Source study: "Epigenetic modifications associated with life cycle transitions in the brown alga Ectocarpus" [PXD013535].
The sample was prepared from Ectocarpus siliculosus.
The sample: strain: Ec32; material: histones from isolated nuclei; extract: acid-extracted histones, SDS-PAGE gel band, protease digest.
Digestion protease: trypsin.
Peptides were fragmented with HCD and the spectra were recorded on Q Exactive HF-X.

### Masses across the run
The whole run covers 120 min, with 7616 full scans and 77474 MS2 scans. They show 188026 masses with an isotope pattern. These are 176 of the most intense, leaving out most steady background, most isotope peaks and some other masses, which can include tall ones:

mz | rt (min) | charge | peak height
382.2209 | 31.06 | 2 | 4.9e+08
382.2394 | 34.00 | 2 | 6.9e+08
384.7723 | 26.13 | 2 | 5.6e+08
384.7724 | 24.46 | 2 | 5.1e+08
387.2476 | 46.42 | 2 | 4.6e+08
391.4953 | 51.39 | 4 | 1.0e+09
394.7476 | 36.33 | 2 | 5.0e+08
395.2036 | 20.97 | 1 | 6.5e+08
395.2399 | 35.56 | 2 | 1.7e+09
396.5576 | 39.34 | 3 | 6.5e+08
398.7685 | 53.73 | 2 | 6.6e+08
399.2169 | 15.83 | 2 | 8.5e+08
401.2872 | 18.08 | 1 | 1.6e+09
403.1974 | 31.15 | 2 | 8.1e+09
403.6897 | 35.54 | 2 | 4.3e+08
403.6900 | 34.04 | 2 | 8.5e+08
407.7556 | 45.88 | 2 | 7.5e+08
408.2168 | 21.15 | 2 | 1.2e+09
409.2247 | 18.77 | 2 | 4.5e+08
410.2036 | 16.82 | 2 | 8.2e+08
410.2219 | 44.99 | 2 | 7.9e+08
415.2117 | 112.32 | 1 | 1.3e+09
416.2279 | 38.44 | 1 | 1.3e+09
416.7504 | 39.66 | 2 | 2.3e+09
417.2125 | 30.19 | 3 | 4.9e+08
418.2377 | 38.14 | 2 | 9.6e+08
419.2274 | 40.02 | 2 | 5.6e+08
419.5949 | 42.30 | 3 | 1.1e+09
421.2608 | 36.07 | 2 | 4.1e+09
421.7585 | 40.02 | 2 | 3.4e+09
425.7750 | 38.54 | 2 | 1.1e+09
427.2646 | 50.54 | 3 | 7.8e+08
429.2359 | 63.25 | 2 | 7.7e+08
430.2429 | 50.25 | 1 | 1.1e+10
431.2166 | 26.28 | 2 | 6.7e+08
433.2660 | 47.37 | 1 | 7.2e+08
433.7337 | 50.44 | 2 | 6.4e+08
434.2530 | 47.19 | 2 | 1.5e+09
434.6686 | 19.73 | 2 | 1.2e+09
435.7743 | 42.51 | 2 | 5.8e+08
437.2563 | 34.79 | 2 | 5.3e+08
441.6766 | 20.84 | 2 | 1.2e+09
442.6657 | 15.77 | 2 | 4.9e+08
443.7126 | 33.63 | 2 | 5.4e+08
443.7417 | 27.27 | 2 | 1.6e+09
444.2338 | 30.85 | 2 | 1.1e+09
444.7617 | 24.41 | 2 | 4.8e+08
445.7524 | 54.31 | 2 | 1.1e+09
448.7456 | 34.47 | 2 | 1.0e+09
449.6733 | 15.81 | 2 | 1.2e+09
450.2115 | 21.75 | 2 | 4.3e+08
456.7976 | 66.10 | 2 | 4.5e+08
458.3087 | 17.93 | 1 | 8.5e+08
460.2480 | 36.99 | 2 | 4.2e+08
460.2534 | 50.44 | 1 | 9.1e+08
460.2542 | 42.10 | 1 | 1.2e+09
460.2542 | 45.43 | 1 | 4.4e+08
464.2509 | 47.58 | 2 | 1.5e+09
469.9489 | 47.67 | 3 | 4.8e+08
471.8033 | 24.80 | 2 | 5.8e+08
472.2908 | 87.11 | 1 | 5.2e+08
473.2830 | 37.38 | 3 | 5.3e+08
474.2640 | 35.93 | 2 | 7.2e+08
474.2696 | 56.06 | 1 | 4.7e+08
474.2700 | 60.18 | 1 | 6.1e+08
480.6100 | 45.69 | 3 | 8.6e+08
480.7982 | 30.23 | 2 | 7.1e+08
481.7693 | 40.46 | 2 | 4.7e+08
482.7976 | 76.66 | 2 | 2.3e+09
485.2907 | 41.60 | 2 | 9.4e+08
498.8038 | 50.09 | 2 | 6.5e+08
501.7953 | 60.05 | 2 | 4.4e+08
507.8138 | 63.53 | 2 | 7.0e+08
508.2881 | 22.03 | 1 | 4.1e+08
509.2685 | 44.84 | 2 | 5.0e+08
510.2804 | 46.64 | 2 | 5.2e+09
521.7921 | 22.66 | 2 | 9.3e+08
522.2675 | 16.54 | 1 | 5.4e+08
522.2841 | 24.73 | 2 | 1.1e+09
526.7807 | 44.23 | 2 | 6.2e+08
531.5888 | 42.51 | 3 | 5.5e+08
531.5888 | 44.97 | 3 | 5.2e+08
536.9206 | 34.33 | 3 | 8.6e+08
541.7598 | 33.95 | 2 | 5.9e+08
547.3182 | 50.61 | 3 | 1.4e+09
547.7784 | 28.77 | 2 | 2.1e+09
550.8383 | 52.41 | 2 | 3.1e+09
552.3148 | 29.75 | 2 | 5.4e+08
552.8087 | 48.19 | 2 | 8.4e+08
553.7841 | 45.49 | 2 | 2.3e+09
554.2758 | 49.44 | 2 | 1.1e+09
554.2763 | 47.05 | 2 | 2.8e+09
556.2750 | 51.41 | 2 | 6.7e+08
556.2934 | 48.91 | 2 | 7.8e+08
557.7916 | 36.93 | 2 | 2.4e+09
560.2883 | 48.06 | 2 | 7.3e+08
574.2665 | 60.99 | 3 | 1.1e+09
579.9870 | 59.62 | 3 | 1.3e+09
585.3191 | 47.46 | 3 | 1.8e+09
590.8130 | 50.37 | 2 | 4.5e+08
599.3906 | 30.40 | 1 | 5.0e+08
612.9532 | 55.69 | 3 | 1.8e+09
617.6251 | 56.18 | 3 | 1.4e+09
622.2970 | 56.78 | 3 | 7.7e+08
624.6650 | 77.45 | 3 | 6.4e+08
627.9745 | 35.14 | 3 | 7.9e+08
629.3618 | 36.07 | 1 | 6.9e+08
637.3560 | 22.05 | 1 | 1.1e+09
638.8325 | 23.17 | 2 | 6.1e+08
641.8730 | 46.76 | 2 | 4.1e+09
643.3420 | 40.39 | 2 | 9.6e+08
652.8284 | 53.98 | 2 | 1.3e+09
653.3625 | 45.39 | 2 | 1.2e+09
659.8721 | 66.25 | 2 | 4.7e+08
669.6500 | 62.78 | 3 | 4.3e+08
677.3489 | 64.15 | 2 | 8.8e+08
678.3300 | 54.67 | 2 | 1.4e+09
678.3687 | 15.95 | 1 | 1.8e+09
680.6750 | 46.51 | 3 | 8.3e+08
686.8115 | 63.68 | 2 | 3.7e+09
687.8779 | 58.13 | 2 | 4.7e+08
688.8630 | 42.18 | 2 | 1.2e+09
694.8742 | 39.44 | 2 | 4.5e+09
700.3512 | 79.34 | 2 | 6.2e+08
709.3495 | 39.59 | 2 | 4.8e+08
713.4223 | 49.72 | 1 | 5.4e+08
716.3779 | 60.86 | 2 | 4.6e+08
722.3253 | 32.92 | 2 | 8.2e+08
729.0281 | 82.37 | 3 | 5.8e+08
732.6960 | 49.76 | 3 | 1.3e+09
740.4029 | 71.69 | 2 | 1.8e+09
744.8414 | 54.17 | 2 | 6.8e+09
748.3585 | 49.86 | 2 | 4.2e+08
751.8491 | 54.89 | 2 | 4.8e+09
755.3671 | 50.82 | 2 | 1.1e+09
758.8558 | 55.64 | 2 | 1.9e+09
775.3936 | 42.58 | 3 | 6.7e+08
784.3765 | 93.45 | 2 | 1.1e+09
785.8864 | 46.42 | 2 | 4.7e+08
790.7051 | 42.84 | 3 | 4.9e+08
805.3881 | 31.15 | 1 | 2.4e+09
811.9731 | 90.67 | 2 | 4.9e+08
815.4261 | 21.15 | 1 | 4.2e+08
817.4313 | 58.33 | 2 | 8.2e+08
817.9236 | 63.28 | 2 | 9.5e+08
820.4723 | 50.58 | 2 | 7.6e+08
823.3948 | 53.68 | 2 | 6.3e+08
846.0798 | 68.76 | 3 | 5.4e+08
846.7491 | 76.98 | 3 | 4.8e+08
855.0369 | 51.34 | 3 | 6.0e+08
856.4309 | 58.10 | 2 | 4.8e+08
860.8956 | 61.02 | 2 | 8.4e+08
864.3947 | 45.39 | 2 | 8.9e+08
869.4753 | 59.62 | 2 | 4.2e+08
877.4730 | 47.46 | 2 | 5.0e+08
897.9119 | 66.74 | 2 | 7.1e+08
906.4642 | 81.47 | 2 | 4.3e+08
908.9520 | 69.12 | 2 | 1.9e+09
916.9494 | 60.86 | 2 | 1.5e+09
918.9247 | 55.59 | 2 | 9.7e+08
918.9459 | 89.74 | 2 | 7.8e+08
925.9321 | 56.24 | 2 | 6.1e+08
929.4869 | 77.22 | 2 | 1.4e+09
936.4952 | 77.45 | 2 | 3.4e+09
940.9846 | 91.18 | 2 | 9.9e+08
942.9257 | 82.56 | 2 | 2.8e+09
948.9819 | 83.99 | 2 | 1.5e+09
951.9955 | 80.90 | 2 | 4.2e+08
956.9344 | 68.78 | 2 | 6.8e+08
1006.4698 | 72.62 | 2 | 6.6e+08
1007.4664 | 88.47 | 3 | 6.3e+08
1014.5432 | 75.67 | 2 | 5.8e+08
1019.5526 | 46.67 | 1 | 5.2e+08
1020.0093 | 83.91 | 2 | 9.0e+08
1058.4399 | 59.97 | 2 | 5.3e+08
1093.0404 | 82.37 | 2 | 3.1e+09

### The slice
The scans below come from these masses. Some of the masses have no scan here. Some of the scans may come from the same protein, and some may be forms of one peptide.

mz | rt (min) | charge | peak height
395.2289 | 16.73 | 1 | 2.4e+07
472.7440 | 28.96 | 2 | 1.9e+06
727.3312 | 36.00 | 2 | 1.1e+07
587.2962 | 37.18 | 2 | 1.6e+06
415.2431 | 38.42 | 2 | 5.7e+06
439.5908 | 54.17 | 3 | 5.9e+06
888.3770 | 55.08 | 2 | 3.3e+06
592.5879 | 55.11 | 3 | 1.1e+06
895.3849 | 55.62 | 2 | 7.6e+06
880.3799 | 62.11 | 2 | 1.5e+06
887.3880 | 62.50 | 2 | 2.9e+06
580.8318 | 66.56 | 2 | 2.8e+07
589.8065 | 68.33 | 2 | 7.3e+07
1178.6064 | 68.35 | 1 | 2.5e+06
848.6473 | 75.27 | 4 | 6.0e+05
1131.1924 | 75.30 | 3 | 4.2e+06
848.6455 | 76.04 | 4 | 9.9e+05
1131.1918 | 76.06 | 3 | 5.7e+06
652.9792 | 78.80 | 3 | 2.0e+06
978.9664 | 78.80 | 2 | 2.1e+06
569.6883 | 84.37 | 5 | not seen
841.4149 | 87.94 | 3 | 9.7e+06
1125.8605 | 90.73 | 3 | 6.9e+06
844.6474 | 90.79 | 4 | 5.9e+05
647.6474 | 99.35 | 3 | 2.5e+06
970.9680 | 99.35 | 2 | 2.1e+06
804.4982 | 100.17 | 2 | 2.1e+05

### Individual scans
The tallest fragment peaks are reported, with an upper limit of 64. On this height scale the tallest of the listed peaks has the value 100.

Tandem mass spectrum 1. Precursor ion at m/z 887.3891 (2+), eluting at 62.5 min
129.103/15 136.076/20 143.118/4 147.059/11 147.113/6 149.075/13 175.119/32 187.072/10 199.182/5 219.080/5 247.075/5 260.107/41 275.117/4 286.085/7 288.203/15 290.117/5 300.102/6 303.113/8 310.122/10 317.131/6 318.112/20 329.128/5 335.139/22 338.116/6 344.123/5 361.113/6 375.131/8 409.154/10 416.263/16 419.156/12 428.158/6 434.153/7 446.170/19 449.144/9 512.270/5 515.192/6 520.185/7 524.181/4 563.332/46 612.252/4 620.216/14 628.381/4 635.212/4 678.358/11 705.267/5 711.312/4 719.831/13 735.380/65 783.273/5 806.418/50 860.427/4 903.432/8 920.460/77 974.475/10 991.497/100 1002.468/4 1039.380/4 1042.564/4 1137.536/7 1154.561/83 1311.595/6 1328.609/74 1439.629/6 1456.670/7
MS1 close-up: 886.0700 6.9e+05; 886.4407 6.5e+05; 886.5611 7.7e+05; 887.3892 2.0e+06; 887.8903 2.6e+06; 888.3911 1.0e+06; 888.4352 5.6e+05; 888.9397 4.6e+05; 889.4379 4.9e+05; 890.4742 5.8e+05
Best match: ADMQC(+71.04)YANAGDFQLR
ID confidence: 90%
Source protein: Profilin (PFN1, D8LT76)
Fragment matches: 175.119 [y1], 288.203 [y2], 416.263 [y3], 563.332 [y4], 678.358 [y5], 735.380 [y6], 806.418 [y7], 920.460 [y8], 991.497 [y9], 1154.561 [y10], 1328.609 [y11], 1456.670 [y12], 187.072 [b2], 318.112 [b3], 446.170 [b4], 620.216 [b5], 903.432 [y8-NH3], 974.475 [y9-NH3], 1137.536 [y10-NH3], 1439.629 [y12-NH3], 719.831 [y12-H2O 2+], 300.102 [b3-H2O], 428.158 [b4-H2O], 290.117 [a3], 219.080 [int(DM-CO)], 247.075 [int(DM)], 260.107 [int(MQ)], 275.117 [int(QC(+71.04)-CO)], 303.113 [int(QC(+71.04))], 310.122 [int(C(+71.04)Y-CO)], 338.116 [int(C(+71.04)Y)], 375.131 [int(DMQ)], 409.154 [int(C(+71.04)YA)], 434.153 [int(MQC(+71.04))], 136.076 [immonium Y]

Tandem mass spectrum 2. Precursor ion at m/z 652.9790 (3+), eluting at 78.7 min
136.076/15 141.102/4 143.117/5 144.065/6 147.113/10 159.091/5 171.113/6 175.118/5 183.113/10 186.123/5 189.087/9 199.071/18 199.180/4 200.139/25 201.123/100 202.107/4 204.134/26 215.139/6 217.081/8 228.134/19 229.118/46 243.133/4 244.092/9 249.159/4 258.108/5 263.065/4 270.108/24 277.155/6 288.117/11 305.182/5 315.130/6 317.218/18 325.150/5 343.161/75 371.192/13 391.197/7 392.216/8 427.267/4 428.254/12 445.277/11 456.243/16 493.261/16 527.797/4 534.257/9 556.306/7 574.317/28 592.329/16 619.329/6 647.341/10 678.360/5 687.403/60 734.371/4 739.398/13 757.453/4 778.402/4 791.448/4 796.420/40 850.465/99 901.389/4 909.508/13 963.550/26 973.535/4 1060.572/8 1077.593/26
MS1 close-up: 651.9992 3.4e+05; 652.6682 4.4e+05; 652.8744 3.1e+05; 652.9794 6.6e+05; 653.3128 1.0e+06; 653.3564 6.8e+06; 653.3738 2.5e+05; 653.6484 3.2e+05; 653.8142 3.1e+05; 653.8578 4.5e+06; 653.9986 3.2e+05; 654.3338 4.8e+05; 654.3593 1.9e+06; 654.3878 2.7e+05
Best match: DTAINEAADM(+15.99)LGFVTSGTK
ID confidence: 98%
Source protein: Profilin (PFN1, D8LT76)
Fragment matches: 147.113 [y1], 305.182 [y3], 392.216 [y4], 493.261 [y5], 592.329 [y6], 739.398 [y7], 796.420 [y8], 909.508 [y9], 217.081 [b2], 288.117 [b3], 901.389 [b9], 574.317 [y6-H2O], 778.402 [y8-H2O], 199.071 [b2-H2O], 270.108 [b3-H2O], 189.087 [a2], 258.108 [int(AAD)], 315.130 [int(NEA)]

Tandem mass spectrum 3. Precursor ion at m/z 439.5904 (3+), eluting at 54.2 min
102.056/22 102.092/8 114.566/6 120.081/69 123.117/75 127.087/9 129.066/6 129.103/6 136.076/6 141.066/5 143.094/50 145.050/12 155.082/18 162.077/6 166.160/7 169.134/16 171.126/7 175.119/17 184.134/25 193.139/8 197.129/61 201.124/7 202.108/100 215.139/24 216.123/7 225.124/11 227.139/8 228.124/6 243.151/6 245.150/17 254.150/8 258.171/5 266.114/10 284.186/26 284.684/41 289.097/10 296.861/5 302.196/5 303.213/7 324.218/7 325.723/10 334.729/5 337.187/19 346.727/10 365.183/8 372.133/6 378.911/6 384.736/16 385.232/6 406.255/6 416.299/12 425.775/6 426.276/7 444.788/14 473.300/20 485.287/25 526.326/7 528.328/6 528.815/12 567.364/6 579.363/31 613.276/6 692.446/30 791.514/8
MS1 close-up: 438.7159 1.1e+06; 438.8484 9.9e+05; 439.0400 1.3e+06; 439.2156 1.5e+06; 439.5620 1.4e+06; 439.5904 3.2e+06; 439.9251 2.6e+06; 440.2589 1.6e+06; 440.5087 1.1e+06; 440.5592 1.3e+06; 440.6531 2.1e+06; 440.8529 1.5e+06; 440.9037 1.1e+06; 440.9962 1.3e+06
Best match: ELEGPVLYLKR
ID confidence: 99%
Source protein: Profilin (PFN1, D8LT76)
Fragment matches: 175.119 [y1], 303.213 [y2], 416.299 [y3], 579.363 [y4], 692.446 [y5], 346.727 [y5 2+], 791.514 [y6], 444.788 [y7 2+], 473.300 [y8 2+], 528.815 [y9-H2O 2+], 225.124 [b2-H2O], 102.056 [a1], 215.139 [a2], 254.150 [int(GPV)], 136.076 [immonium Y]

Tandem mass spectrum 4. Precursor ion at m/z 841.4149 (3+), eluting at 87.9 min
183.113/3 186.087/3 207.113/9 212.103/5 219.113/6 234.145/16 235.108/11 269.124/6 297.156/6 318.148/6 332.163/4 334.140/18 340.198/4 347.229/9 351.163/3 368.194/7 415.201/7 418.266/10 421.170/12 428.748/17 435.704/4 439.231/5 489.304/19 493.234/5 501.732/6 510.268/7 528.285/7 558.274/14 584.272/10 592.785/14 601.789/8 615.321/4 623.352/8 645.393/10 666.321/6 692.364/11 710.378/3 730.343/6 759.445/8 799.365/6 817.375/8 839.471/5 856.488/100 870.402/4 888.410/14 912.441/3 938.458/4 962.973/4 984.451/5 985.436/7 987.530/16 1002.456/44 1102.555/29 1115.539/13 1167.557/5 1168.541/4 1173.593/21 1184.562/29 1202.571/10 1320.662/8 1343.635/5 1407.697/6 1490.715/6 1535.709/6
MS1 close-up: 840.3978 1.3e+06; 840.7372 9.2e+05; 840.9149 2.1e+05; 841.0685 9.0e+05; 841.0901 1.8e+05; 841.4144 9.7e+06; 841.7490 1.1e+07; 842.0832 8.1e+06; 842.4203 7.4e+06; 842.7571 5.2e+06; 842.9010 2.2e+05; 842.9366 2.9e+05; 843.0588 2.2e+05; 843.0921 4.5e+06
Best match: unassigned

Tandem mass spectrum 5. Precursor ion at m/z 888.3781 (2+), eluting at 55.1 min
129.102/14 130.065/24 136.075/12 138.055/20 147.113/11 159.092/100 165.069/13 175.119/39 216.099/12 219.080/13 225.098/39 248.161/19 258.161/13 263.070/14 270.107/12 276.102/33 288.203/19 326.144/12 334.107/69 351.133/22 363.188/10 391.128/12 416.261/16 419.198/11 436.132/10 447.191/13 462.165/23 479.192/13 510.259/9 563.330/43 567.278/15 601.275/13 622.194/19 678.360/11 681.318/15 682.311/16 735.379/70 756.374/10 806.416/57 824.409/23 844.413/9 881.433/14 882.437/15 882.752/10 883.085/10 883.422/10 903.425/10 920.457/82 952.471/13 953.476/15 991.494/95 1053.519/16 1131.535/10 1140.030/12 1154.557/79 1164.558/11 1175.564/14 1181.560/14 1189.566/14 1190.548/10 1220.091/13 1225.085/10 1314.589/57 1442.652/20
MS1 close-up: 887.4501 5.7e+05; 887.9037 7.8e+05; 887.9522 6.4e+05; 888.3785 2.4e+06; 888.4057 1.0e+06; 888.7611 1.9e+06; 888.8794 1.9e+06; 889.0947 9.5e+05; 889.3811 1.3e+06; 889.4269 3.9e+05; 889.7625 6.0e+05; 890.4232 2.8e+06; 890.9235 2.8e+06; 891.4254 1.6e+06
Against scan 1, the neutral mass is about 1.98 Da heavier. The peaks in common include scan 1's y3, y4, y5, y6, y7, y8, y9 and y10. Shifted by that mass: that scan's b5 to 622.194.
Best match: ADM(+15.99)QC(+57.02)YANAGDFQLR
ID confidence: 99%
Source protein: Profilin (PFN1, D8LT76)
Fragment matches: 175.119 [y1], 288.203 [y2], 416.261 [y3], 563.330 [y4], 678.360 [y5], 735.379 [y6], 806.416 [y7], 920.457 [y8], 991.494 [y9], 1154.557 [y10], 1314.589 [y11], 1442.652 [y12], 334.107 [b3], 462.165 [b4], 622.194 [b5], 903.425 [y8-NH3], 270.107 [b3-CH4SO], 263.070 [int(DM(+15.99))], 276.102 [int(M(+15.99)Q)], 391.128 [int(DM(+15.99)Q)], 436.132 [int(M(+15.99)QC(+57.02))], 136.075 [immonium Y]

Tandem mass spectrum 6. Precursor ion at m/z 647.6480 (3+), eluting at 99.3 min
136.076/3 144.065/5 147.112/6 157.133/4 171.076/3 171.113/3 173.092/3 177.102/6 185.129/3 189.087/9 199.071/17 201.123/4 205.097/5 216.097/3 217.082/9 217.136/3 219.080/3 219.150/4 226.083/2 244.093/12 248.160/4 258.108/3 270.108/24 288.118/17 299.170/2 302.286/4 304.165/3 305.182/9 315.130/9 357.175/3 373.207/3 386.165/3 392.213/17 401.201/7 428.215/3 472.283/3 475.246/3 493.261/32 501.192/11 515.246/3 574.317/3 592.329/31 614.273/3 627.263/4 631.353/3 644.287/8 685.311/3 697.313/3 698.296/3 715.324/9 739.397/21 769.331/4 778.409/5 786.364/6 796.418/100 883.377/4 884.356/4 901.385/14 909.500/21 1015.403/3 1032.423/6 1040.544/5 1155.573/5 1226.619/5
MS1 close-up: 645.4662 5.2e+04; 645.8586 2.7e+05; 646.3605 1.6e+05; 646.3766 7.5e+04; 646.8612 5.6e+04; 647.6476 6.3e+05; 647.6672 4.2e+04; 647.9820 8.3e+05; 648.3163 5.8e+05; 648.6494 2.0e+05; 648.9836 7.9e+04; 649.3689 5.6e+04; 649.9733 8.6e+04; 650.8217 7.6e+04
Relative to scan 2, this peptide measures about 15.99 Da lighter. The peaks in common include that scan's y1, y3, y4, y5, y6, y7, y8 and y9.
Best match: DTAINEAADMLGFVTSGTK
ID confidence: 99%
Source protein: Profilin (PFN1, D8LT76)
Fragment matches: 147.112 [y1], 248.160 [y2], 305.182 [y3], 392.213 [y4], 493.261 [y5], 592.329 [y6], 739.397 [y7], 796.418 [y8], 909.500 [y9], 1040.544 [y10], 1155.573 [y11], 217.082 [b2], 288.118 [b3], 401.201 [b4], 515.246 [b5], 644.287 [b6], 715.324 [b7], 786.364 [b8], 901.385 [b9], 1032.423 [b10], 475.246 [y5-H2O], 574.317 [y6-H2O], 778.409 [y8-H2O], 199.071 [b2-H2O], 270.108 [b3-H2O], 627.263 [b6-NH3], 697.313 [b7-H2O], 698.296 [b7-NH3], 769.331 [b8-NH3], 883.377 [b9-H2O], 884.356 [b9-NH3], 1015.403 [b10-NH3], 189.087 [a2], 373.207 [a4], 157.133 [int(AI-CO)], 171.113 [int(LG)], 173.092 [int(TA)], 177.102 [int(GF-CO)], 185.129 [int(AI)], 201.123 [int(VT)], 205.097 [int(GF)], 216.097 [int(NE-CO)], 226.083 [int(NE-H2O)], 244.093 [int(NE)], 258.108 [int(AAD)], 299.170 [int(AIN)], 304.165 [int(GFV)], 315.130 [int(NEA)], 357.175 [int(INE)], 386.165 [int(NEAA)], 428.215 [int(AINE)]

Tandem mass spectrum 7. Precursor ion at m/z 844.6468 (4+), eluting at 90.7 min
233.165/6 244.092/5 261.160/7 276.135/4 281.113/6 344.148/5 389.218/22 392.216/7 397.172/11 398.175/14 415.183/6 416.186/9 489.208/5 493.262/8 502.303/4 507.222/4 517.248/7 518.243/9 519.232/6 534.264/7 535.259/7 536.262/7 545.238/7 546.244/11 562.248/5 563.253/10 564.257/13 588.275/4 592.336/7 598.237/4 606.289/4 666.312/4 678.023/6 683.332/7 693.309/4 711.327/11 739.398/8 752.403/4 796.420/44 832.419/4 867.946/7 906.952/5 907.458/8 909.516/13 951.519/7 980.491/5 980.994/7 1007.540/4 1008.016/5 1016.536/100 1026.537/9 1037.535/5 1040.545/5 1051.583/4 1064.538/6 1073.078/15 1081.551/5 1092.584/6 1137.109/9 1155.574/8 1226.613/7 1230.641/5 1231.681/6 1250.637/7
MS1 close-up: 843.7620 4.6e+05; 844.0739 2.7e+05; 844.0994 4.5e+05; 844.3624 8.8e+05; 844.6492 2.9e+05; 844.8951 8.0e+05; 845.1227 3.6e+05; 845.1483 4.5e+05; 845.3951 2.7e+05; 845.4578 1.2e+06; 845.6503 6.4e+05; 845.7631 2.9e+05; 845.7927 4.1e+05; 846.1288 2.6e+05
Against scan 6, the neutral mass is about 1434.64 Da heavier. The peaks in common include that scan's y4, y5, y6, y7, y8, y9, y10 and y11.
Best match: GYNTAVTGDDGVERDTAINEAADMLGFVTSGTK
ID confidence: 90%
Source protein: Profilin (PFN1, D8LT76)
Fragment matches: 392.216 [y4], 493.262 [y5], 592.336 [y6], 739.398 [y7], 796.420 [y8], 909.516 [y9], 1040.545 [y10], 1155.574 [y11], 1226.613 [y12], 507.222 [b5], 606.289 [b6], 489.208 [b5-H2O], 588.275 [b6-H2O]

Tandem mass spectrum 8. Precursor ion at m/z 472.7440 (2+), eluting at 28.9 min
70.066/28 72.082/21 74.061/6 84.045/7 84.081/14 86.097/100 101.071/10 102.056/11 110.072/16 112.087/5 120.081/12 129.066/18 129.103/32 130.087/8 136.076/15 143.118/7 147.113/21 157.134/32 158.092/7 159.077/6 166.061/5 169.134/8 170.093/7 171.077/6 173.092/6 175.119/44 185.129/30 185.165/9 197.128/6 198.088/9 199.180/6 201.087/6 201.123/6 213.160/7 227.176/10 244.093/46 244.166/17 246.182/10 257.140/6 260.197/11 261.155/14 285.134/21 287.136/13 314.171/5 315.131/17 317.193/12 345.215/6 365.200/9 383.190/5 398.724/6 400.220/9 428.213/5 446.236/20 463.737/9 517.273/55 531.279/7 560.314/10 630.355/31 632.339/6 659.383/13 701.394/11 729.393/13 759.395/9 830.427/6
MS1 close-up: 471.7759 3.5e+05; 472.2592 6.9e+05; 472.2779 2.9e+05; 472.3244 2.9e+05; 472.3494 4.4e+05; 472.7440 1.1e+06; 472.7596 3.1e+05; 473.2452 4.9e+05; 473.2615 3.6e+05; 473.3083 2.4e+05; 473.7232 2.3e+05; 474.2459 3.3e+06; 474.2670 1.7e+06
Best match: AGDALAEAAR
ID confidence: 99%
Source protein: uracil phosphoribosyltransferase (Esi_0167_0031, D8LGF2)
Fragment matches: 175.119 [y1], 317.193 [y3], 446.236 [y4], 517.273 [y5], 630.355 [y6], 701.394 [y7], 129.066 [b2], 244.093 [b3], 315.131 [b4], 428.213 [b5], 158.092 [y1-NH3], 101.071 [a2], 287.136 [a4], 400.220 [a5], 463.737 [precursor-H2O 2+], 173.092 [int(AE-CO)], 201.087 [int(AE)], 84.045 [immonium E-H2O], 86.097 [immonium L/I], 102.056 [immonium E], 112.087 [immonium R-NH3]
Further peaks fit a co-eluting peptide: IAEVADTPK (2+, m/z 472.26): 147.113 [y1], 185.129 [b2], 244.166 [y2], 314.171 [b3], 345.215 [y3], 531.279 [y5], 830.427 [y8]

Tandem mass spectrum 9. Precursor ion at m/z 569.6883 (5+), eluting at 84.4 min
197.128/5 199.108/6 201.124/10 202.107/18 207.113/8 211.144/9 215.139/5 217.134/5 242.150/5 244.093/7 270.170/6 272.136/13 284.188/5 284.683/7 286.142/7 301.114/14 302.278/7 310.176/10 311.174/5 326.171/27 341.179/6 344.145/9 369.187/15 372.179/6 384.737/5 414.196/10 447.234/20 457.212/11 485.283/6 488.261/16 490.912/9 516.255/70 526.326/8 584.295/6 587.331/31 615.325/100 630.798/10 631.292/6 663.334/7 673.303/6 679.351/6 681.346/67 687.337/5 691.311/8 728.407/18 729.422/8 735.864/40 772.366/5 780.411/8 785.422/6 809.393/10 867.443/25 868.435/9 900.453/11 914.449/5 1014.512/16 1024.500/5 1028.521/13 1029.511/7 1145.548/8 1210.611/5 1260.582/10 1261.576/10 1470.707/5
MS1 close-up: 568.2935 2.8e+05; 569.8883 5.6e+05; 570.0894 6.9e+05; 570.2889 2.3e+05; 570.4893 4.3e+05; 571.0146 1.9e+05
Best match: no confident match

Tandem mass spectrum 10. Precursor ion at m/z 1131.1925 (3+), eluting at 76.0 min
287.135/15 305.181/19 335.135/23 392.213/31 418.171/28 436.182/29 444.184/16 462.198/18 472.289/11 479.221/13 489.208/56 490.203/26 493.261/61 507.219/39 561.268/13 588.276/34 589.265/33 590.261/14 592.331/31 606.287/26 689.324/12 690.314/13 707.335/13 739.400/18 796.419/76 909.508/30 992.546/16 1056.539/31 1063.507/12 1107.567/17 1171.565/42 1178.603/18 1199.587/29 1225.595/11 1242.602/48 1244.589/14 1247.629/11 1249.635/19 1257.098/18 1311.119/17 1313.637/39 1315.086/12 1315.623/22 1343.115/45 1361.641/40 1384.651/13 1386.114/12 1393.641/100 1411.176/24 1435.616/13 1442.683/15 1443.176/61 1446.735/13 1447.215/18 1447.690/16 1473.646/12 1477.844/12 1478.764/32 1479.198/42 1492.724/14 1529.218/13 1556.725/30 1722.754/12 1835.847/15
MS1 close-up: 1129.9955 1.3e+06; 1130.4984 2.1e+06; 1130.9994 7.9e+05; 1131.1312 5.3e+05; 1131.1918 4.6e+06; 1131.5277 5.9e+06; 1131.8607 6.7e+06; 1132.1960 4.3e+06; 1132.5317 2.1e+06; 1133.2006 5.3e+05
Against scan 7, the neutral mass is about 16.00 Da heavier. Shared peaks include that scan's b5, b6, y4, y5, y6, y7, y8 and y9. Shifted by that mass: that scan's y10 to 1056.539, y11 to 1171.565, y12 to 1242.602.
Best match: GYNTAVTGDDGVERDTAINEAADM(+15.99)LGFVTSGTK
ID confidence: 99%
Source protein: Profilin (PFN1, D8LT76)
Fragment matches: 305.181 [y3], 392.213 [y4], 493.261 [y5], 592.331 [y6], 739.400 [y7], 796.419 [y8], 909.508 [y9], 1056.539 [y10], 1171.565 [y11], 1242.602 [y12], 1313.637 [y13], 1442.683 [y14], 1556.725 [y15], 1199.587 [y23 2+], 1257.098 [y24 2+], 1343.115 [y26 2+], 1393.641 [y27 2+], 1443.176 [y28 2+], 1529.218 [y30 2+], 335.135 [b3], 436.182 [b4], 507.219 [b5], 606.287 [b6], 707.335 [b7], 1722.754 [b17], 1835.847 [b18], 992.546 [y10-CH4SO], 1107.567 [y11-CH4SO], 1178.603 [y12-CH4SO], 1249.635 [y13-CH4SO], 1492.724 [y15-CH4SO], 1311.119 [y26-CH4SO 2+], 1361.641 [y27-CH4SO 2+], 1411.176 [y28-CH4SO 2+], 418.171 [b4-H2O], 489.208 [b5-H2O], 588.276 [b6-H2O], 589.265 [b6-NH3], 689.324 [b7-H2O], 690.314 [b7-NH3], 479.221 [a5], 287.135 [int(NTA)]

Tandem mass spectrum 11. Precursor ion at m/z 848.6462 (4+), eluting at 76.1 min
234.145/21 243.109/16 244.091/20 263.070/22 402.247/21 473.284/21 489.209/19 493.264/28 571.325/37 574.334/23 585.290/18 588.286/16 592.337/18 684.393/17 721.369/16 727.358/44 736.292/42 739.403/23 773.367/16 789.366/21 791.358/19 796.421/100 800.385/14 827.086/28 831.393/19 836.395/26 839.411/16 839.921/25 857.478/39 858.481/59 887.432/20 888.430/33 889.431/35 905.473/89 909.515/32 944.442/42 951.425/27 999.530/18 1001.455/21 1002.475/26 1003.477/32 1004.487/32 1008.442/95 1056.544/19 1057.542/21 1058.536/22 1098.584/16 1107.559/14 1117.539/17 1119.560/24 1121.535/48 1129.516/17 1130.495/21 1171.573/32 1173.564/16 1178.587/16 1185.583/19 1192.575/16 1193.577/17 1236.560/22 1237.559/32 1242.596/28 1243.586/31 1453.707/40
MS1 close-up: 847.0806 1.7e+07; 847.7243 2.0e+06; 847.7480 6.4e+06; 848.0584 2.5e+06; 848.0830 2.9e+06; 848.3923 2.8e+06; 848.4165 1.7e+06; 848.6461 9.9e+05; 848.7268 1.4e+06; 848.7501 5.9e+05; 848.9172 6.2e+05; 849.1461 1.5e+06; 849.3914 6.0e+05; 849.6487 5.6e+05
Same neutral mass as scan 10, at another charge and at about the same time. Shared peaks include scan 10's y5, y6, y7, y8, y9, y10, y11 and y12.
Best match: GYNTAVTGDDGVERDTAINEAADM(+15.99)LGFVTSGTK
ID confidence: 90%
Source protein: Profilin (PFN1, D8LT76)
Fragment matches: 493.264 [y5], 592.337 [y6], 739.403 [y7], 796.421 [y8], 909.515 [y9], 1056.544 [y10], 1171.573 [y11], 1242.596 [y12], 1121.535 [y21 2+], 574.334 [y6-H2O], 489.209 [b5-H2O], 588.286 [b6-H2O], 1057.542 [y10 isotope], 1058.536 [y10 2nd isotope]
Further peaks fit a co-eluting peptide: GM(+15.99)PTSLWVSTTQDLGDDM(+15.99)TANLR (3+, m/z 847.72): 402.247 [y3], 473.284 [y4], 721.369 [y6], 789.366 [b7], 836.395 [y7], 888.430 [b8], 951.425 [y8], 1008.442 [y9], 1236.560 [y11]

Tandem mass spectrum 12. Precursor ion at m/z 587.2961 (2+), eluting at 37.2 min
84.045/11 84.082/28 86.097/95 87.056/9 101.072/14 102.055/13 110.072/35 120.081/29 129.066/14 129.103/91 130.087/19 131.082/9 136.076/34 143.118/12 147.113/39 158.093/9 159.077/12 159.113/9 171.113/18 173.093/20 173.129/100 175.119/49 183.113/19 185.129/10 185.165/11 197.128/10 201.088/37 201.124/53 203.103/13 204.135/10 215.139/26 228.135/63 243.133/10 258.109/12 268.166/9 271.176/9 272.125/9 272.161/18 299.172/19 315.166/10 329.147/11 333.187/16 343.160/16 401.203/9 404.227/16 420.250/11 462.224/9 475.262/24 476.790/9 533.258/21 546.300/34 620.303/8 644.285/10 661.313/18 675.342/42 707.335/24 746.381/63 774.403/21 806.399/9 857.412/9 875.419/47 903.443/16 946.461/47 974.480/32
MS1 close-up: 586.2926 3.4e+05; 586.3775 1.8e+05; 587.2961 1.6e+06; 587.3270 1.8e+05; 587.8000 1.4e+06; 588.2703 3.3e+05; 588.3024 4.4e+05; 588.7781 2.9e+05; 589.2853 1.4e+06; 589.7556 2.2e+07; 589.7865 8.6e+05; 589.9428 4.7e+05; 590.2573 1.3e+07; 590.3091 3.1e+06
Best match: GAVAEAEAAASAR
ID confidence: 99%
Source protein: Possible kinase (Esi_0228_0032, D7FS71)
Fragment matches: 175.119 [y1], 333.187 [y3], 404.227 [y4], 475.262 [y5], 546.300 [y6], 675.342 [y7], 746.381 [y8], 875.419 [y9], 946.461 [y10], 129.066 [b2], 228.135 [b3], 299.172 [b4], 158.093 [y1-NH3], 857.412 [y9-H2O], 101.072 [a2], 271.176 [a4], 272.125 [int(AEA)], 343.160 [int(AEAA)], 84.045 [immonium E-H2O], 102.055 [immonium E]

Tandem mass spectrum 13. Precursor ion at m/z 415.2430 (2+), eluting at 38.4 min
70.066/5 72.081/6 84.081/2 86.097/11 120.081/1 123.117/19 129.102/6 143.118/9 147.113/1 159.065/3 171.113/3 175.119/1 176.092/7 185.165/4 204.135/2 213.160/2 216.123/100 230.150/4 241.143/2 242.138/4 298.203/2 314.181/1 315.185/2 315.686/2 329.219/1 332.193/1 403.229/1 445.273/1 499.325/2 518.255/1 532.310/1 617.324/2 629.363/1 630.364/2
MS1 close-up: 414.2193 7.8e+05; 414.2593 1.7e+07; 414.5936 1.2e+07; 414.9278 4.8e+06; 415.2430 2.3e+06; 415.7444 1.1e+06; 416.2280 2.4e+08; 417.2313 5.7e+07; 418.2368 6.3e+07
Best match: VLGDIGAGK
ID confidence: 45%
Alternative assignments: LVGVEAGGK, probability 40%
The fragments do not clearly separate these candidates.
Source protein: Uncharacterized protein (Esi_0122_0062, D7FIN4), if the peptide is right
Fragment matches for the first candidate: 147.113 [y1], 204.135 [y2], 332.193 [y4], 445.273 [y5], 617.324 [y7], 213.160 [b2], 129.102 [y1-H2O], 314.181 [y4-H2O], 185.165 [a2], 72.081 [immonium V], 84.081 [immonium K-NH3], 86.097 [immonium L/I]

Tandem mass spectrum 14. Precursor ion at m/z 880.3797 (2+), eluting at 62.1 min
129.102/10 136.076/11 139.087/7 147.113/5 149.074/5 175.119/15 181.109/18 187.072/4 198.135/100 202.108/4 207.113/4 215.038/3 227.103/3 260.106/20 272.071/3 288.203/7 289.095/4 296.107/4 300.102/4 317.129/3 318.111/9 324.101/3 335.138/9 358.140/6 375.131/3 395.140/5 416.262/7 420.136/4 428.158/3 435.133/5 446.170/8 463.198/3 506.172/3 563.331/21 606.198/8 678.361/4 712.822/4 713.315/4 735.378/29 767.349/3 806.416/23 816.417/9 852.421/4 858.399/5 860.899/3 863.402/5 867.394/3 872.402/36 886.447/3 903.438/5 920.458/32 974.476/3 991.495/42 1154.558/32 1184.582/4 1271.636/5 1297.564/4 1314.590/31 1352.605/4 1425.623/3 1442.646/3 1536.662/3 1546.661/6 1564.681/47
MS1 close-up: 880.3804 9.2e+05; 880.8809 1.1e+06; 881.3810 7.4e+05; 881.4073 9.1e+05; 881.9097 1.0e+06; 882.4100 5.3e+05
Relative to scan 1, this peptide measures about 14.02 Da lighter. Shared peaks include that scan's y3, y4, y5, y6, y7, y8, y9 and y10. Shifted by that mass: that scan's b5 to 606.198, y11 to 1314.590, y12 to 1442.646.
Best match: ADMQC(+57.02)YANAGDFQLR
ID confidence: 99%
Source protein: Profilin (PFN1, D8LT76)
Fragment matches: 175.119 [y1], 288.203 [y2], 416.262 [y3], 563.331 [y4], 678.361 [y5], 735.378 [y6], 806.416 [y7], 920.458 [y8], 991.495 [y9], 1154.558 [y10], 1314.590 [y11], 1442.646 [y12], 187.072 [b2], 318.111 [b3], 446.170 [b4], 606.198 [b5], 903.438 [y8-NH3], 974.476 [y9-NH3], 1297.564 [y11-NH3], 1425.623 [y12-NH3], 712.822 [y12-H2O 2+], 713.315 [y12-NH3 2+], 300.102 [b3-H2O], 428.158 [b4-H2O], 260.106 [int(MQ)], 289.095 [int(QC(+57.02))], 296.107 [int(C(+57.02)Y-CO)], 324.101 [int(C(+57.02)Y)], 375.131 [int(DMQ)], 395.140 [int(C(+57.02)YA)], 420.136 [int(MQC(+57.02))], 136.076 [immonium Y]

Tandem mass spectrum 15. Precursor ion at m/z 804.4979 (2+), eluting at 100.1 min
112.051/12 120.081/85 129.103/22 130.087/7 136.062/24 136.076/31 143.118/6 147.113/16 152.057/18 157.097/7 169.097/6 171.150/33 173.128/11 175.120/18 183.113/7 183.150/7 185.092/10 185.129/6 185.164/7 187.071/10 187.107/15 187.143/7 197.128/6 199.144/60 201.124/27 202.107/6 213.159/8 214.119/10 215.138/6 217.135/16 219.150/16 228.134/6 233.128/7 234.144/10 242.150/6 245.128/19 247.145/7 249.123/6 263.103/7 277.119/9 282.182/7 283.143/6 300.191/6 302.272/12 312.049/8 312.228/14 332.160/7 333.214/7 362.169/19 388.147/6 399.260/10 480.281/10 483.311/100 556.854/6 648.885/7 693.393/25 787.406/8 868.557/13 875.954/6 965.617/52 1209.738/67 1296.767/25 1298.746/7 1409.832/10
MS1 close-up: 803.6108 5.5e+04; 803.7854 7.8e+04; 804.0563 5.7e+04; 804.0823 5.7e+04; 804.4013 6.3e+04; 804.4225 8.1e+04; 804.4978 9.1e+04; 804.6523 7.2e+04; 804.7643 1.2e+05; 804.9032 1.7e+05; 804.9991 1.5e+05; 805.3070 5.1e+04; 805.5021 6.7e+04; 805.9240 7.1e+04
Best match: VVISPFPPLLVASLR
ID confidence: 98%
Source protein: Uncharacterized protein (Esi_0089_0021, D7G8F0)
Fragment matches: 175.120 [y1], 868.557 [y8], 965.617 [y9], 483.311 [y9 2+], 556.854 [y10 2+], 1209.738 [y11], 1296.767 [y12], 648.885 [y12 2+], 1409.832 [y13], 199.144 [b2], 312.228 [b3], 399.260 [b4], 171.150 [a2], 157.097 [int(SP-CO)], 173.128 [int(IS-CO)], 183.113 [int(IS-H2O)], 185.092 [int(SP)], 185.164 [int(VI-CO)], 201.124 [int(IS)], 213.159 [int(VI)], 217.135 [int(PF-CO)], 245.128 [int(PF)], 282.182 [int(VIS-H2O)], 300.191 [int(VIS)], 332.160 [int(SPF)], 120.081 [immonium F]
Further peaks fit a co-eluting peptide: VFDVTDGNIEFEVNTVDKEAGEIGGVFVSK (4+, m/z 804.40): 147.113 [y1], 234.144 [y2], 247.145 [b2], 333.214 [y3], 362.169 [b3], 480.281 [y4], 693.393 [y7]

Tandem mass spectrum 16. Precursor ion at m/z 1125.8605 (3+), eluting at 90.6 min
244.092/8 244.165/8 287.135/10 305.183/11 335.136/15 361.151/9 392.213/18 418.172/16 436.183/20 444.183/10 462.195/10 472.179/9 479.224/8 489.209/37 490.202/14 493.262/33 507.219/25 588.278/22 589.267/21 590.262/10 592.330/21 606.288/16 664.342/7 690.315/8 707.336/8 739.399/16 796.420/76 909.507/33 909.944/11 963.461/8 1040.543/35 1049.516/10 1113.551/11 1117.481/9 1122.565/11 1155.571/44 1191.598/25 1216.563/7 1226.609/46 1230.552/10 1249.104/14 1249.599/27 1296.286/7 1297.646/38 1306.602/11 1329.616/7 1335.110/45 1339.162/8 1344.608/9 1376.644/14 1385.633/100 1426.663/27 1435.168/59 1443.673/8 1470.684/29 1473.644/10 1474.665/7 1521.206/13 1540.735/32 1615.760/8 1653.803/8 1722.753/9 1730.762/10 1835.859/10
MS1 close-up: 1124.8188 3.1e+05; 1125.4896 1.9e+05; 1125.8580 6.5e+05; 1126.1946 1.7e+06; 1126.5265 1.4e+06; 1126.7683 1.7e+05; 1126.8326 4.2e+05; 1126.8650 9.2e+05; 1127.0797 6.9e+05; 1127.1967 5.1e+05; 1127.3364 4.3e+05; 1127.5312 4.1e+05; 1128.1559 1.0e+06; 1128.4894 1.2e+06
Same neutral mass as scan 7, in a different charge state and at about the same time. The peaks in common include that scan's y5, y6, y7, y8, y9, y10, y11 and y12.
Best match: GYNTAVTGDDGVERDTAINEAADMLGFVTSGTK
ID confidence: 99%
Source protein: Profilin (PFN1, D8LT76)
Fragment matches: 305.183 [y3], 392.213 [y4], 493.262 [y5], 592.330 [y6], 739.399 [y7], 796.420 [y8], 909.507 [y9], 1040.543 [y10], 1155.571 [y11], 1226.609 [y12], 1297.646 [y13], 1540.735 [y15], 1653.803 [y16], 1113.551 [y21 2+], 1191.598 [y23 2+], 1249.104 [y24 2+], 1306.602 [y25 2+], 1335.110 [y26 2+], 1385.633 [y27 2+], 1435.168 [y28 2+], 1470.684 [y29 2+], 1521.206 [y30 2+], 335.136 [b3], 436.183 [b4], 507.219 [b5], 606.288 [b6], 707.336 [b7], 1722.753 [b17], 1835.859 [b18], 1376.644 [y27-H2O 2+], 418.172 [b4-H2O], 489.209 [b5-H2O], 490.202 [b5-NH3], 588.278 [b6-H2O], 589.267 [b6-NH3], 690.315 [b7-NH3], 479.224 [a5], 244.092 [int(NE)], 287.135 [int(NTA)], 1249.599 [y24 2+ isotope]

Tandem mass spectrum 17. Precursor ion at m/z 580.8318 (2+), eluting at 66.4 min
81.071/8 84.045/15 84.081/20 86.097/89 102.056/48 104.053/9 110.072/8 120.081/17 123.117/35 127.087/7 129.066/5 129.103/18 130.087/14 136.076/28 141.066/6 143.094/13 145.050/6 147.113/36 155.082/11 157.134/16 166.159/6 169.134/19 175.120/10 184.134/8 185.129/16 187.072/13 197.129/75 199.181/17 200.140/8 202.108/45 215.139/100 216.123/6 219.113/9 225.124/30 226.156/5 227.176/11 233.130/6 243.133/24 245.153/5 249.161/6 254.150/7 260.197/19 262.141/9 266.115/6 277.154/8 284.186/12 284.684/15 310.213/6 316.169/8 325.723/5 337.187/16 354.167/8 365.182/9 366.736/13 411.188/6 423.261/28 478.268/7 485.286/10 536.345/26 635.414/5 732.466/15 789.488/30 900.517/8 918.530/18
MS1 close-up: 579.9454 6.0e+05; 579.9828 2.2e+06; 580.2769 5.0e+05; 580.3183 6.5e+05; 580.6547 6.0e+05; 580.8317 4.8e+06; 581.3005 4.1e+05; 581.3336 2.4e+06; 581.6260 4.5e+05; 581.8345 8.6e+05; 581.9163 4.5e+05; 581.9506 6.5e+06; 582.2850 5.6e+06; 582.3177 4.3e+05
Against scan 3, the neutral mass is about 156.10 Da lighter. Moved by the same mass: scan 3's y2 to 147.113 (y1 here), y3 to 260.197 (y2 here), y4 to 423.261 (y3 here), y5 to 536.345 (y4 here), y6 to 635.414 (y5 here).
Best match: ELEGPVLYLK
ID confidence: 99%
Source protein: Profilin (PFN1, D8LT76)
Fragment matches: 147.113 [y1], 260.197 [y2], 423.261 [y3], 536.345 [y4], 635.414 [y5], 732.466 [y6], 366.736 [y6 2+], 789.488 [y7], 918.530 [y8], 243.133 [b2], 129.103 [y1-H2O], 130.087 [y1-NH3], 900.517 [y8-H2O], 225.124 [b2-H2O], 354.167 [b3-H2O], 411.188 [b4-H2O], 102.056 [a1], 215.139 [a2], 127.087 [int(GP-CO)], 155.082 [int(GP)], 169.134 [int(PV-CO)], 187.072 [int(EG)], 197.129 [int(PV)], 249.161 [int(LY-CO)], 254.150 [int(GPV)], 277.154 [int(LY)], 310.213 [int(PVL)], 84.045 [immonium E-H2O], 84.081 [immonium K-NH3], 86.097 [immonium L/I], 136.076 [immonium Y]

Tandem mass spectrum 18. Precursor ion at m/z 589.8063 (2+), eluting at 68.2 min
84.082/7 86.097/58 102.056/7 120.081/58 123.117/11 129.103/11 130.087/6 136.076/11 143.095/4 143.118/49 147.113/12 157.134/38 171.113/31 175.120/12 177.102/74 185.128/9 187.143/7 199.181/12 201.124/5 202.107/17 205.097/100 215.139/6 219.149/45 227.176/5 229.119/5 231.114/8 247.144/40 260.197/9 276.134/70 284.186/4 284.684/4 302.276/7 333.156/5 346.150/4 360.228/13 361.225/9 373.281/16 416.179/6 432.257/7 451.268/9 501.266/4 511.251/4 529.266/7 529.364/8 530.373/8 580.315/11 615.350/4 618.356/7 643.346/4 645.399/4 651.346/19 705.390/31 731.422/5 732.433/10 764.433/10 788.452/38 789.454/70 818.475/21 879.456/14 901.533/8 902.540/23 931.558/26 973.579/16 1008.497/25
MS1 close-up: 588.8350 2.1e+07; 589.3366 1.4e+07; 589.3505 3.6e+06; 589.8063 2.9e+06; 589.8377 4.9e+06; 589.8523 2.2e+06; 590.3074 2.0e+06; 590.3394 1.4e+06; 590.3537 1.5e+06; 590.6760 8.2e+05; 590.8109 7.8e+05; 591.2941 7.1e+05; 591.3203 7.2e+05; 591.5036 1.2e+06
Best match: AVEDLAEYLR
ID confidence: 99%
Source protein: Profilin (PFN1, D8LT76)
Fragment matches: 175.120 [y1], 451.268 [y3], 580.315 [y4], 651.346 [y5], 764.433 [y6], 879.456 [y7], 1008.497 [y8], 171.113 [b2], 143.118 [a2], 86.097 [immonium L/I], 102.056 [immonium E], 136.076 [immonium Y]
Further peaks fit a co-eluting peptide: FVLLSSVGVTR (2+, m/z 589.35): 247.144 [b2], 360.228 [b3], 432.257 [y4], 618.356 [y6], 705.390 [y7], 818.475 [y8], 902.540 [b9], 931.558 [y9]

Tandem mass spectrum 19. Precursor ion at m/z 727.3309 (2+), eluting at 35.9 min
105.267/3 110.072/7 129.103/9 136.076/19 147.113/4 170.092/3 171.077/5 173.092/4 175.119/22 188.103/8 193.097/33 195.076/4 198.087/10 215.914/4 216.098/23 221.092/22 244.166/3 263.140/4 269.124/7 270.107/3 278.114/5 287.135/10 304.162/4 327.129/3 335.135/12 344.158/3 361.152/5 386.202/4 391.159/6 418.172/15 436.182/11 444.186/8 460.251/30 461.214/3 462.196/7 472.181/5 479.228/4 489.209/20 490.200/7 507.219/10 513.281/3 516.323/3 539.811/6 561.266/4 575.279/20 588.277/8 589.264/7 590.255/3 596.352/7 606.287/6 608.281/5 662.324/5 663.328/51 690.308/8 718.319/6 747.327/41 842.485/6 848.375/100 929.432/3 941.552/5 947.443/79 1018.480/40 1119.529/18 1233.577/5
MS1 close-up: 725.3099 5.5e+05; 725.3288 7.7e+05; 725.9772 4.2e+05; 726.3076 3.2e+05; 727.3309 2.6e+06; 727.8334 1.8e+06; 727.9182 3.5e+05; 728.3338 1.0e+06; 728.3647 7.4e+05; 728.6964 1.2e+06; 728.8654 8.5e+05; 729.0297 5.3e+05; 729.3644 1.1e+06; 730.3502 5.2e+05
Compared with scan 16, this peptide measures about 1921.91 Da lighter. Recurring here: that scan's b3, b4, b5 and b6.
Best match: GYNTAVTGDDGVER
ID confidence: 99%
Source protein: Profilin (PFN1, D8LT76)
Fragment matches: 175.119 [y1], 304.162 [y2], 460.251 [y4], 575.279 [y5], 690.308 [y6], 747.327 [y7], 848.375 [y8], 947.443 [y9], 1018.480 [y10], 1119.529 [y11], 1233.577 [y12], 221.092 [b2], 335.135 [b3], 436.182 [b4], 507.219 [b5], 606.287 [b6], 287.135 [y2-NH3], 386.202 [y3-NH3], 929.432 [y9-H2O], 608.281 [y12-H2O 2+], 418.172 [b4-H2O], 489.209 [b5-H2O], 588.277 [b6-H2O], 589.264 [b6-NH3], 193.097 [a2], 479.228 [a5], 718.319 [precursor-H2O 2+], 173.092 [int(TA)], 188.103 [int(NT-CO)], 198.087 [int(NT-H2O)], 216.098 [int(NT)], 278.114 [int(YN)], 136.076 [immonium Y]

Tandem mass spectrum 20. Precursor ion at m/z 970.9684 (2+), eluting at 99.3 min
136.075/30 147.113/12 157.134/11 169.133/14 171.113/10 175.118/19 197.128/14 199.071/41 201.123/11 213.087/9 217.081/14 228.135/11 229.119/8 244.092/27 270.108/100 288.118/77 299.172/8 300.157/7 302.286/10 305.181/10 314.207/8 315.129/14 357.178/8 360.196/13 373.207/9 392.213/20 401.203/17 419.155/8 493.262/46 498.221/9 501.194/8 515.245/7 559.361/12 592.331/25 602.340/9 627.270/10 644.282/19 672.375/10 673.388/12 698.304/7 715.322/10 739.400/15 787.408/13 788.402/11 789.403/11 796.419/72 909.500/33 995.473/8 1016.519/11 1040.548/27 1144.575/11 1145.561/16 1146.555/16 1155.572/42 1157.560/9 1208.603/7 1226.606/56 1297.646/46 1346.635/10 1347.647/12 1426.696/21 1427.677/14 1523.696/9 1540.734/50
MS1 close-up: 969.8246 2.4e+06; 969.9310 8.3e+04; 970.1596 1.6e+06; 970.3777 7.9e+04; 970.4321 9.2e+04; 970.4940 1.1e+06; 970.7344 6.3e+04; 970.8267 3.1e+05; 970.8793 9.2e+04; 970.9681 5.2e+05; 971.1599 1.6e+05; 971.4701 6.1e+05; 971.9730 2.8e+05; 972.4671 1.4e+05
Same neutral mass as scan 6, at another charge and at about the same time. Shared peaks include that scan's y4, y5, y6, y7, y8, y9, y10 and y11.
Best match: DTAINEAADMLGFVTSGTK
ID confidence: 99%
Source protein: Profilin (PFN1, D8LT76)
Fragment matches: 147.113 [y1], 305.181 [y3], 392.213 [y4], 493.262 [y5], 592.331 [y6], 739.400 [y7], 796.419 [y8], 909.500 [y9], 1040.548 [y10], 1155.572 [y11], 1226.606 [y12], 1297.646 [y13], 1426.696 [y14], 1540.734 [y15], 217.081 [b2], 288.118 [b3], 401.203 [b4], 515.245 [b5], 644.282 [b6], 715.322 [b7], 1208.603 [y12-H2O], 1523.696 [y15-NH3], 199.071 [b2-H2O], 270.108 [b3-H2O], 498.221 [b5-NH3], 698.304 [b7-NH3], 373.207 [a4], 171.113 [int(LG)], 201.123 [int(VT)], 228.135 [int(IN)], 244.092 [int(NE)], 299.172 [int(AIN)], 315.129 [int(NEA)], 357.178 [int(INE)]

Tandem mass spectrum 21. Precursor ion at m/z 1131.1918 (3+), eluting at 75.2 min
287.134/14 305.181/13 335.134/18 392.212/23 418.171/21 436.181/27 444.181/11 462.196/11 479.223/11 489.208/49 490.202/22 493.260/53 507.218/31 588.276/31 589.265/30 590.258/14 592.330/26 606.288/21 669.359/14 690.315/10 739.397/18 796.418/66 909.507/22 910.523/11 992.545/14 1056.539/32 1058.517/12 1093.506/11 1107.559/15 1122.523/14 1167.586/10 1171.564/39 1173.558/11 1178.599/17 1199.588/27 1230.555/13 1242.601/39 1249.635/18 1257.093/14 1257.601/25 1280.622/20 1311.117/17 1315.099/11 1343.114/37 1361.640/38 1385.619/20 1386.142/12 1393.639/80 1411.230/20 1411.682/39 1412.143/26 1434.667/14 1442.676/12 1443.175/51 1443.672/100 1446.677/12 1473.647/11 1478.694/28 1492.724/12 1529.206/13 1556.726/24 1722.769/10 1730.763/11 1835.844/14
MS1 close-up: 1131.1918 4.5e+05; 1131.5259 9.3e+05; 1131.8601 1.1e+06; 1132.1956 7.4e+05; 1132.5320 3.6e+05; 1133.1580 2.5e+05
Same precursor as scan 10. Shared peaks include scan 10's y14, y15, y23 2+, y24 2+, y26 2+, y27 2+, y28 2+ and y30 2+.
Best match: GYNTAVTGDDGVERDTAINEAADM(+15.99)LGFVTSGTK
ID confidence: 99%
Source protein: Profilin (PFN1, D8LT76)
Fragment matches: 305.181 [y3], 392.212 [y4], 493.260 [y5], 592.330 [y6], 739.397 [y7], 796.418 [y8], 909.507 [y9], 1056.539 [y10], 1171.564 [y11], 1242.601 [y12], 1442.676 [y14], 1556.726 [y15], 1199.588 [y23 2+], 1257.093 [y24 2+], 1343.114 [y26 2+], 1393.639 [y27 2+], 1443.175 [y28 2+], 1478.694 [y29 2+], 1529.206 [y30 2+], 335.134 [b3], 436.181 [b4], 507.218 [b5], 606.288 [b6], 1835.844 [b18], 992.545 [y10-CH4SO], 1107.559 [y11-CH4SO], 1178.599 [y12-CH4SO], 1249.635 [y13-CH4SO], 1492.724 [y15-CH4SO], 1167.586 [y23-CH4SO 2+], 1311.117 [y26-CH4SO 2+], 1361.640 [y27-CH4SO 2+], 1434.667 [y28-NH3 2+], 418.171 [b4-H2O], 489.208 [b5-H2O], 588.276 [b6-H2O], 589.265 [b6-NH3], 690.315 [b7-NH3], 479.223 [a5], 287.134 [int(NTA)], 1257.601 [y24 2+ isotope], 1443.672 [y28 2+ isotope]

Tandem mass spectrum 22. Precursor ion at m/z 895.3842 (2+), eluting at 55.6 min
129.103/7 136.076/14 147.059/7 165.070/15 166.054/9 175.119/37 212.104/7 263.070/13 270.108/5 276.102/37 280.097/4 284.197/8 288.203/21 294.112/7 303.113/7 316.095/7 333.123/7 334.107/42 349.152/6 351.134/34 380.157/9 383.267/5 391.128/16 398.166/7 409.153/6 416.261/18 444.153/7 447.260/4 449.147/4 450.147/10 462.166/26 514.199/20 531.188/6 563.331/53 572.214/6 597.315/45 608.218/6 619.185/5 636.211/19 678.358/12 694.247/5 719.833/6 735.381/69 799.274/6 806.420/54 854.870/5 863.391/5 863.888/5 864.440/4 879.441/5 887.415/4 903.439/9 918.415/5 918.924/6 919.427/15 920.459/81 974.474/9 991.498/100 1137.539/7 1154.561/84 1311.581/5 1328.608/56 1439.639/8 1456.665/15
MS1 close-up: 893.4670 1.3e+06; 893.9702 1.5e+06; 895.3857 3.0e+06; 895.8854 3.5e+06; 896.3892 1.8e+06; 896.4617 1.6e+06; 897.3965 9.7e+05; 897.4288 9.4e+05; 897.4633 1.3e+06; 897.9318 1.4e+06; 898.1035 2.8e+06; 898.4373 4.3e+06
Relative to scan 5, the neutral mass is about 14.01 Da heavier. Recurring here: that scan's y3, y4, y5, y6, y7, y8, y9 and y10. Moved by the same mass: that scan's b5 to 636.211, y11 to 1328.608, y12 to 1456.665.
Best match: ADM(+15.99)QC(+71.04)YANAGDFQLR
ID confidence: 90%
Source protein: Profilin (PFN1, D8LT76)
Fragment matches: 175.119 [y1], 288.203 [y2], 416.261 [y3], 563.331 [y4], 678.358 [y5], 735.381 [y6], 806.420 [y7], 920.459 [y8], 991.498 [y9], 1154.561 [y10], 1328.608 [y11], 1456.665 [y12], 334.107 [b3], 462.166 [b4], 636.211 [b5], 799.274 [b6], 903.439 [y8-NH3], 974.474 [y9-NH3], 1137.539 [y10-NH3], 1311.581 [y11-NH3], 1439.639 [y12-NH3], 719.833 [y12-H2O 2+], 270.108 [b3-CH4SO], 316.095 [b3-H2O], 398.166 [b4-CH4SO], 444.153 [b4-H2O], 572.214 [b5-CH4SO], 619.185 [b5-NH3], 608.218 [a5], 863.391 [precursor-CH4SO 2+], 263.070 [int(DM(+15.99))], 276.102 [int(M(+15.99)Q)], 303.113 [int(QC(+71.04))], 349.152 [int(YAN)], 391.128 [int(DM(+15.99)Q)], 409.153 [int(C(+71.04)YA)], 450.147 [int(M(+15.99)QC(+71.04))], 136.076 [immonium Y], 863.888 [precursor-CH4SO 2+ isotope]

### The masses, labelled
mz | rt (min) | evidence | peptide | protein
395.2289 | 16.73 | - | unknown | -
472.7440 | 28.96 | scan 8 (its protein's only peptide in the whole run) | AGDALAEAAR | uracil phosphoribosyltransferase (D8LGF2) (rests on one peptide)
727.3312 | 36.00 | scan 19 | GYNTAVTGDDGVER | PFN1
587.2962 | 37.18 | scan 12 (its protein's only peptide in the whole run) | GAVAEAEAAASAR | Possible kinase (D7FS71) (rests on one peptide)
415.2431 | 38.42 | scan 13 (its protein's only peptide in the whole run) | VLGDIGAGK (only a guess) | Uncharacterized protein (D7FIN4), if the peptide is right (rests on one peptide)
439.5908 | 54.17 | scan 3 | ELEGPVLYLKR | PFN1
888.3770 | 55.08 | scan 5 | ADM(+15.99)QC(+57.02)YANAGDFQLR | PFN1
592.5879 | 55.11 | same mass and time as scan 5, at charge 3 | ADM(+15.99)QC(+57.02)YANAGDFQLR | PFN1
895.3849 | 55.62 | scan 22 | ADM(+15.99)QC(+71.04)YANAGDFQLR | PFN1
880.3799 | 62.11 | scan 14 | ADMQC(+57.02)YANAGDFQLR | PFN1
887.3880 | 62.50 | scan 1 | ADMQC(+71.04)YANAGDFQLR | PFN1
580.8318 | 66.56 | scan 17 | ELEGPVLYLK | PFN1
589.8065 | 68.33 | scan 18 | AVEDLAEYLR | PFN1
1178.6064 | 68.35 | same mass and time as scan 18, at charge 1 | AVEDLAEYLR | PFN1
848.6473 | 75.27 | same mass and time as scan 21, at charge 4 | GYNTAVTGDDGVERDTAINEAADM(+15.99)LGFVTSGTK | PFN1
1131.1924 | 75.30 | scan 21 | GYNTAVTGDDGVERDTAINEAADM(+15.99)LGFVTSGTK | PFN1
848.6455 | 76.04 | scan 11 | GYNTAVTGDDGVERDTAINEAADM(+15.99)LGFVTSGTK | PFN1
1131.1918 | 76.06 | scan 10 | GYNTAVTGDDGVERDTAINEAADM(+15.99)LGFVTSGTK | PFN1
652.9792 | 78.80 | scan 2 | DTAINEAADM(+15.99)LGFVTSGTK | PFN1
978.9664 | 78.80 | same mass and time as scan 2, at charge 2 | DTAINEAADM(+15.99)LGFVTSGTK | PFN1
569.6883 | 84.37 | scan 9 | unknown | -
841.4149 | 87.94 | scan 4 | unknown | -
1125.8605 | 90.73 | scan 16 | GYNTAVTGDDGVERDTAINEAADMLGFVTSGTK | PFN1
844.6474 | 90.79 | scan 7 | GYNTAVTGDDGVERDTAINEAADMLGFVTSGTK | PFN1
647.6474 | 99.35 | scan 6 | DTAINEAADMLGFVTSGTK | PFN1
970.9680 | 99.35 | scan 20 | DTAINEAADMLGFVTSGTK | PFN1
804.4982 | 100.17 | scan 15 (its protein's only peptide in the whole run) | VVISPFPPLLVASLR | Uncharacterized protein (D7G8F0) (rests on one peptide)

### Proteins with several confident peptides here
- Scans 1, 2, 3, 5, 6, 7, 10, 11, 14, 16, 17, 18, 19, 20, 21 and 22: 7 peptides of Profilin (PFN1, D8LT76). These scans cover residues 27-74, 91-101 and 142-151 of its 155 residues.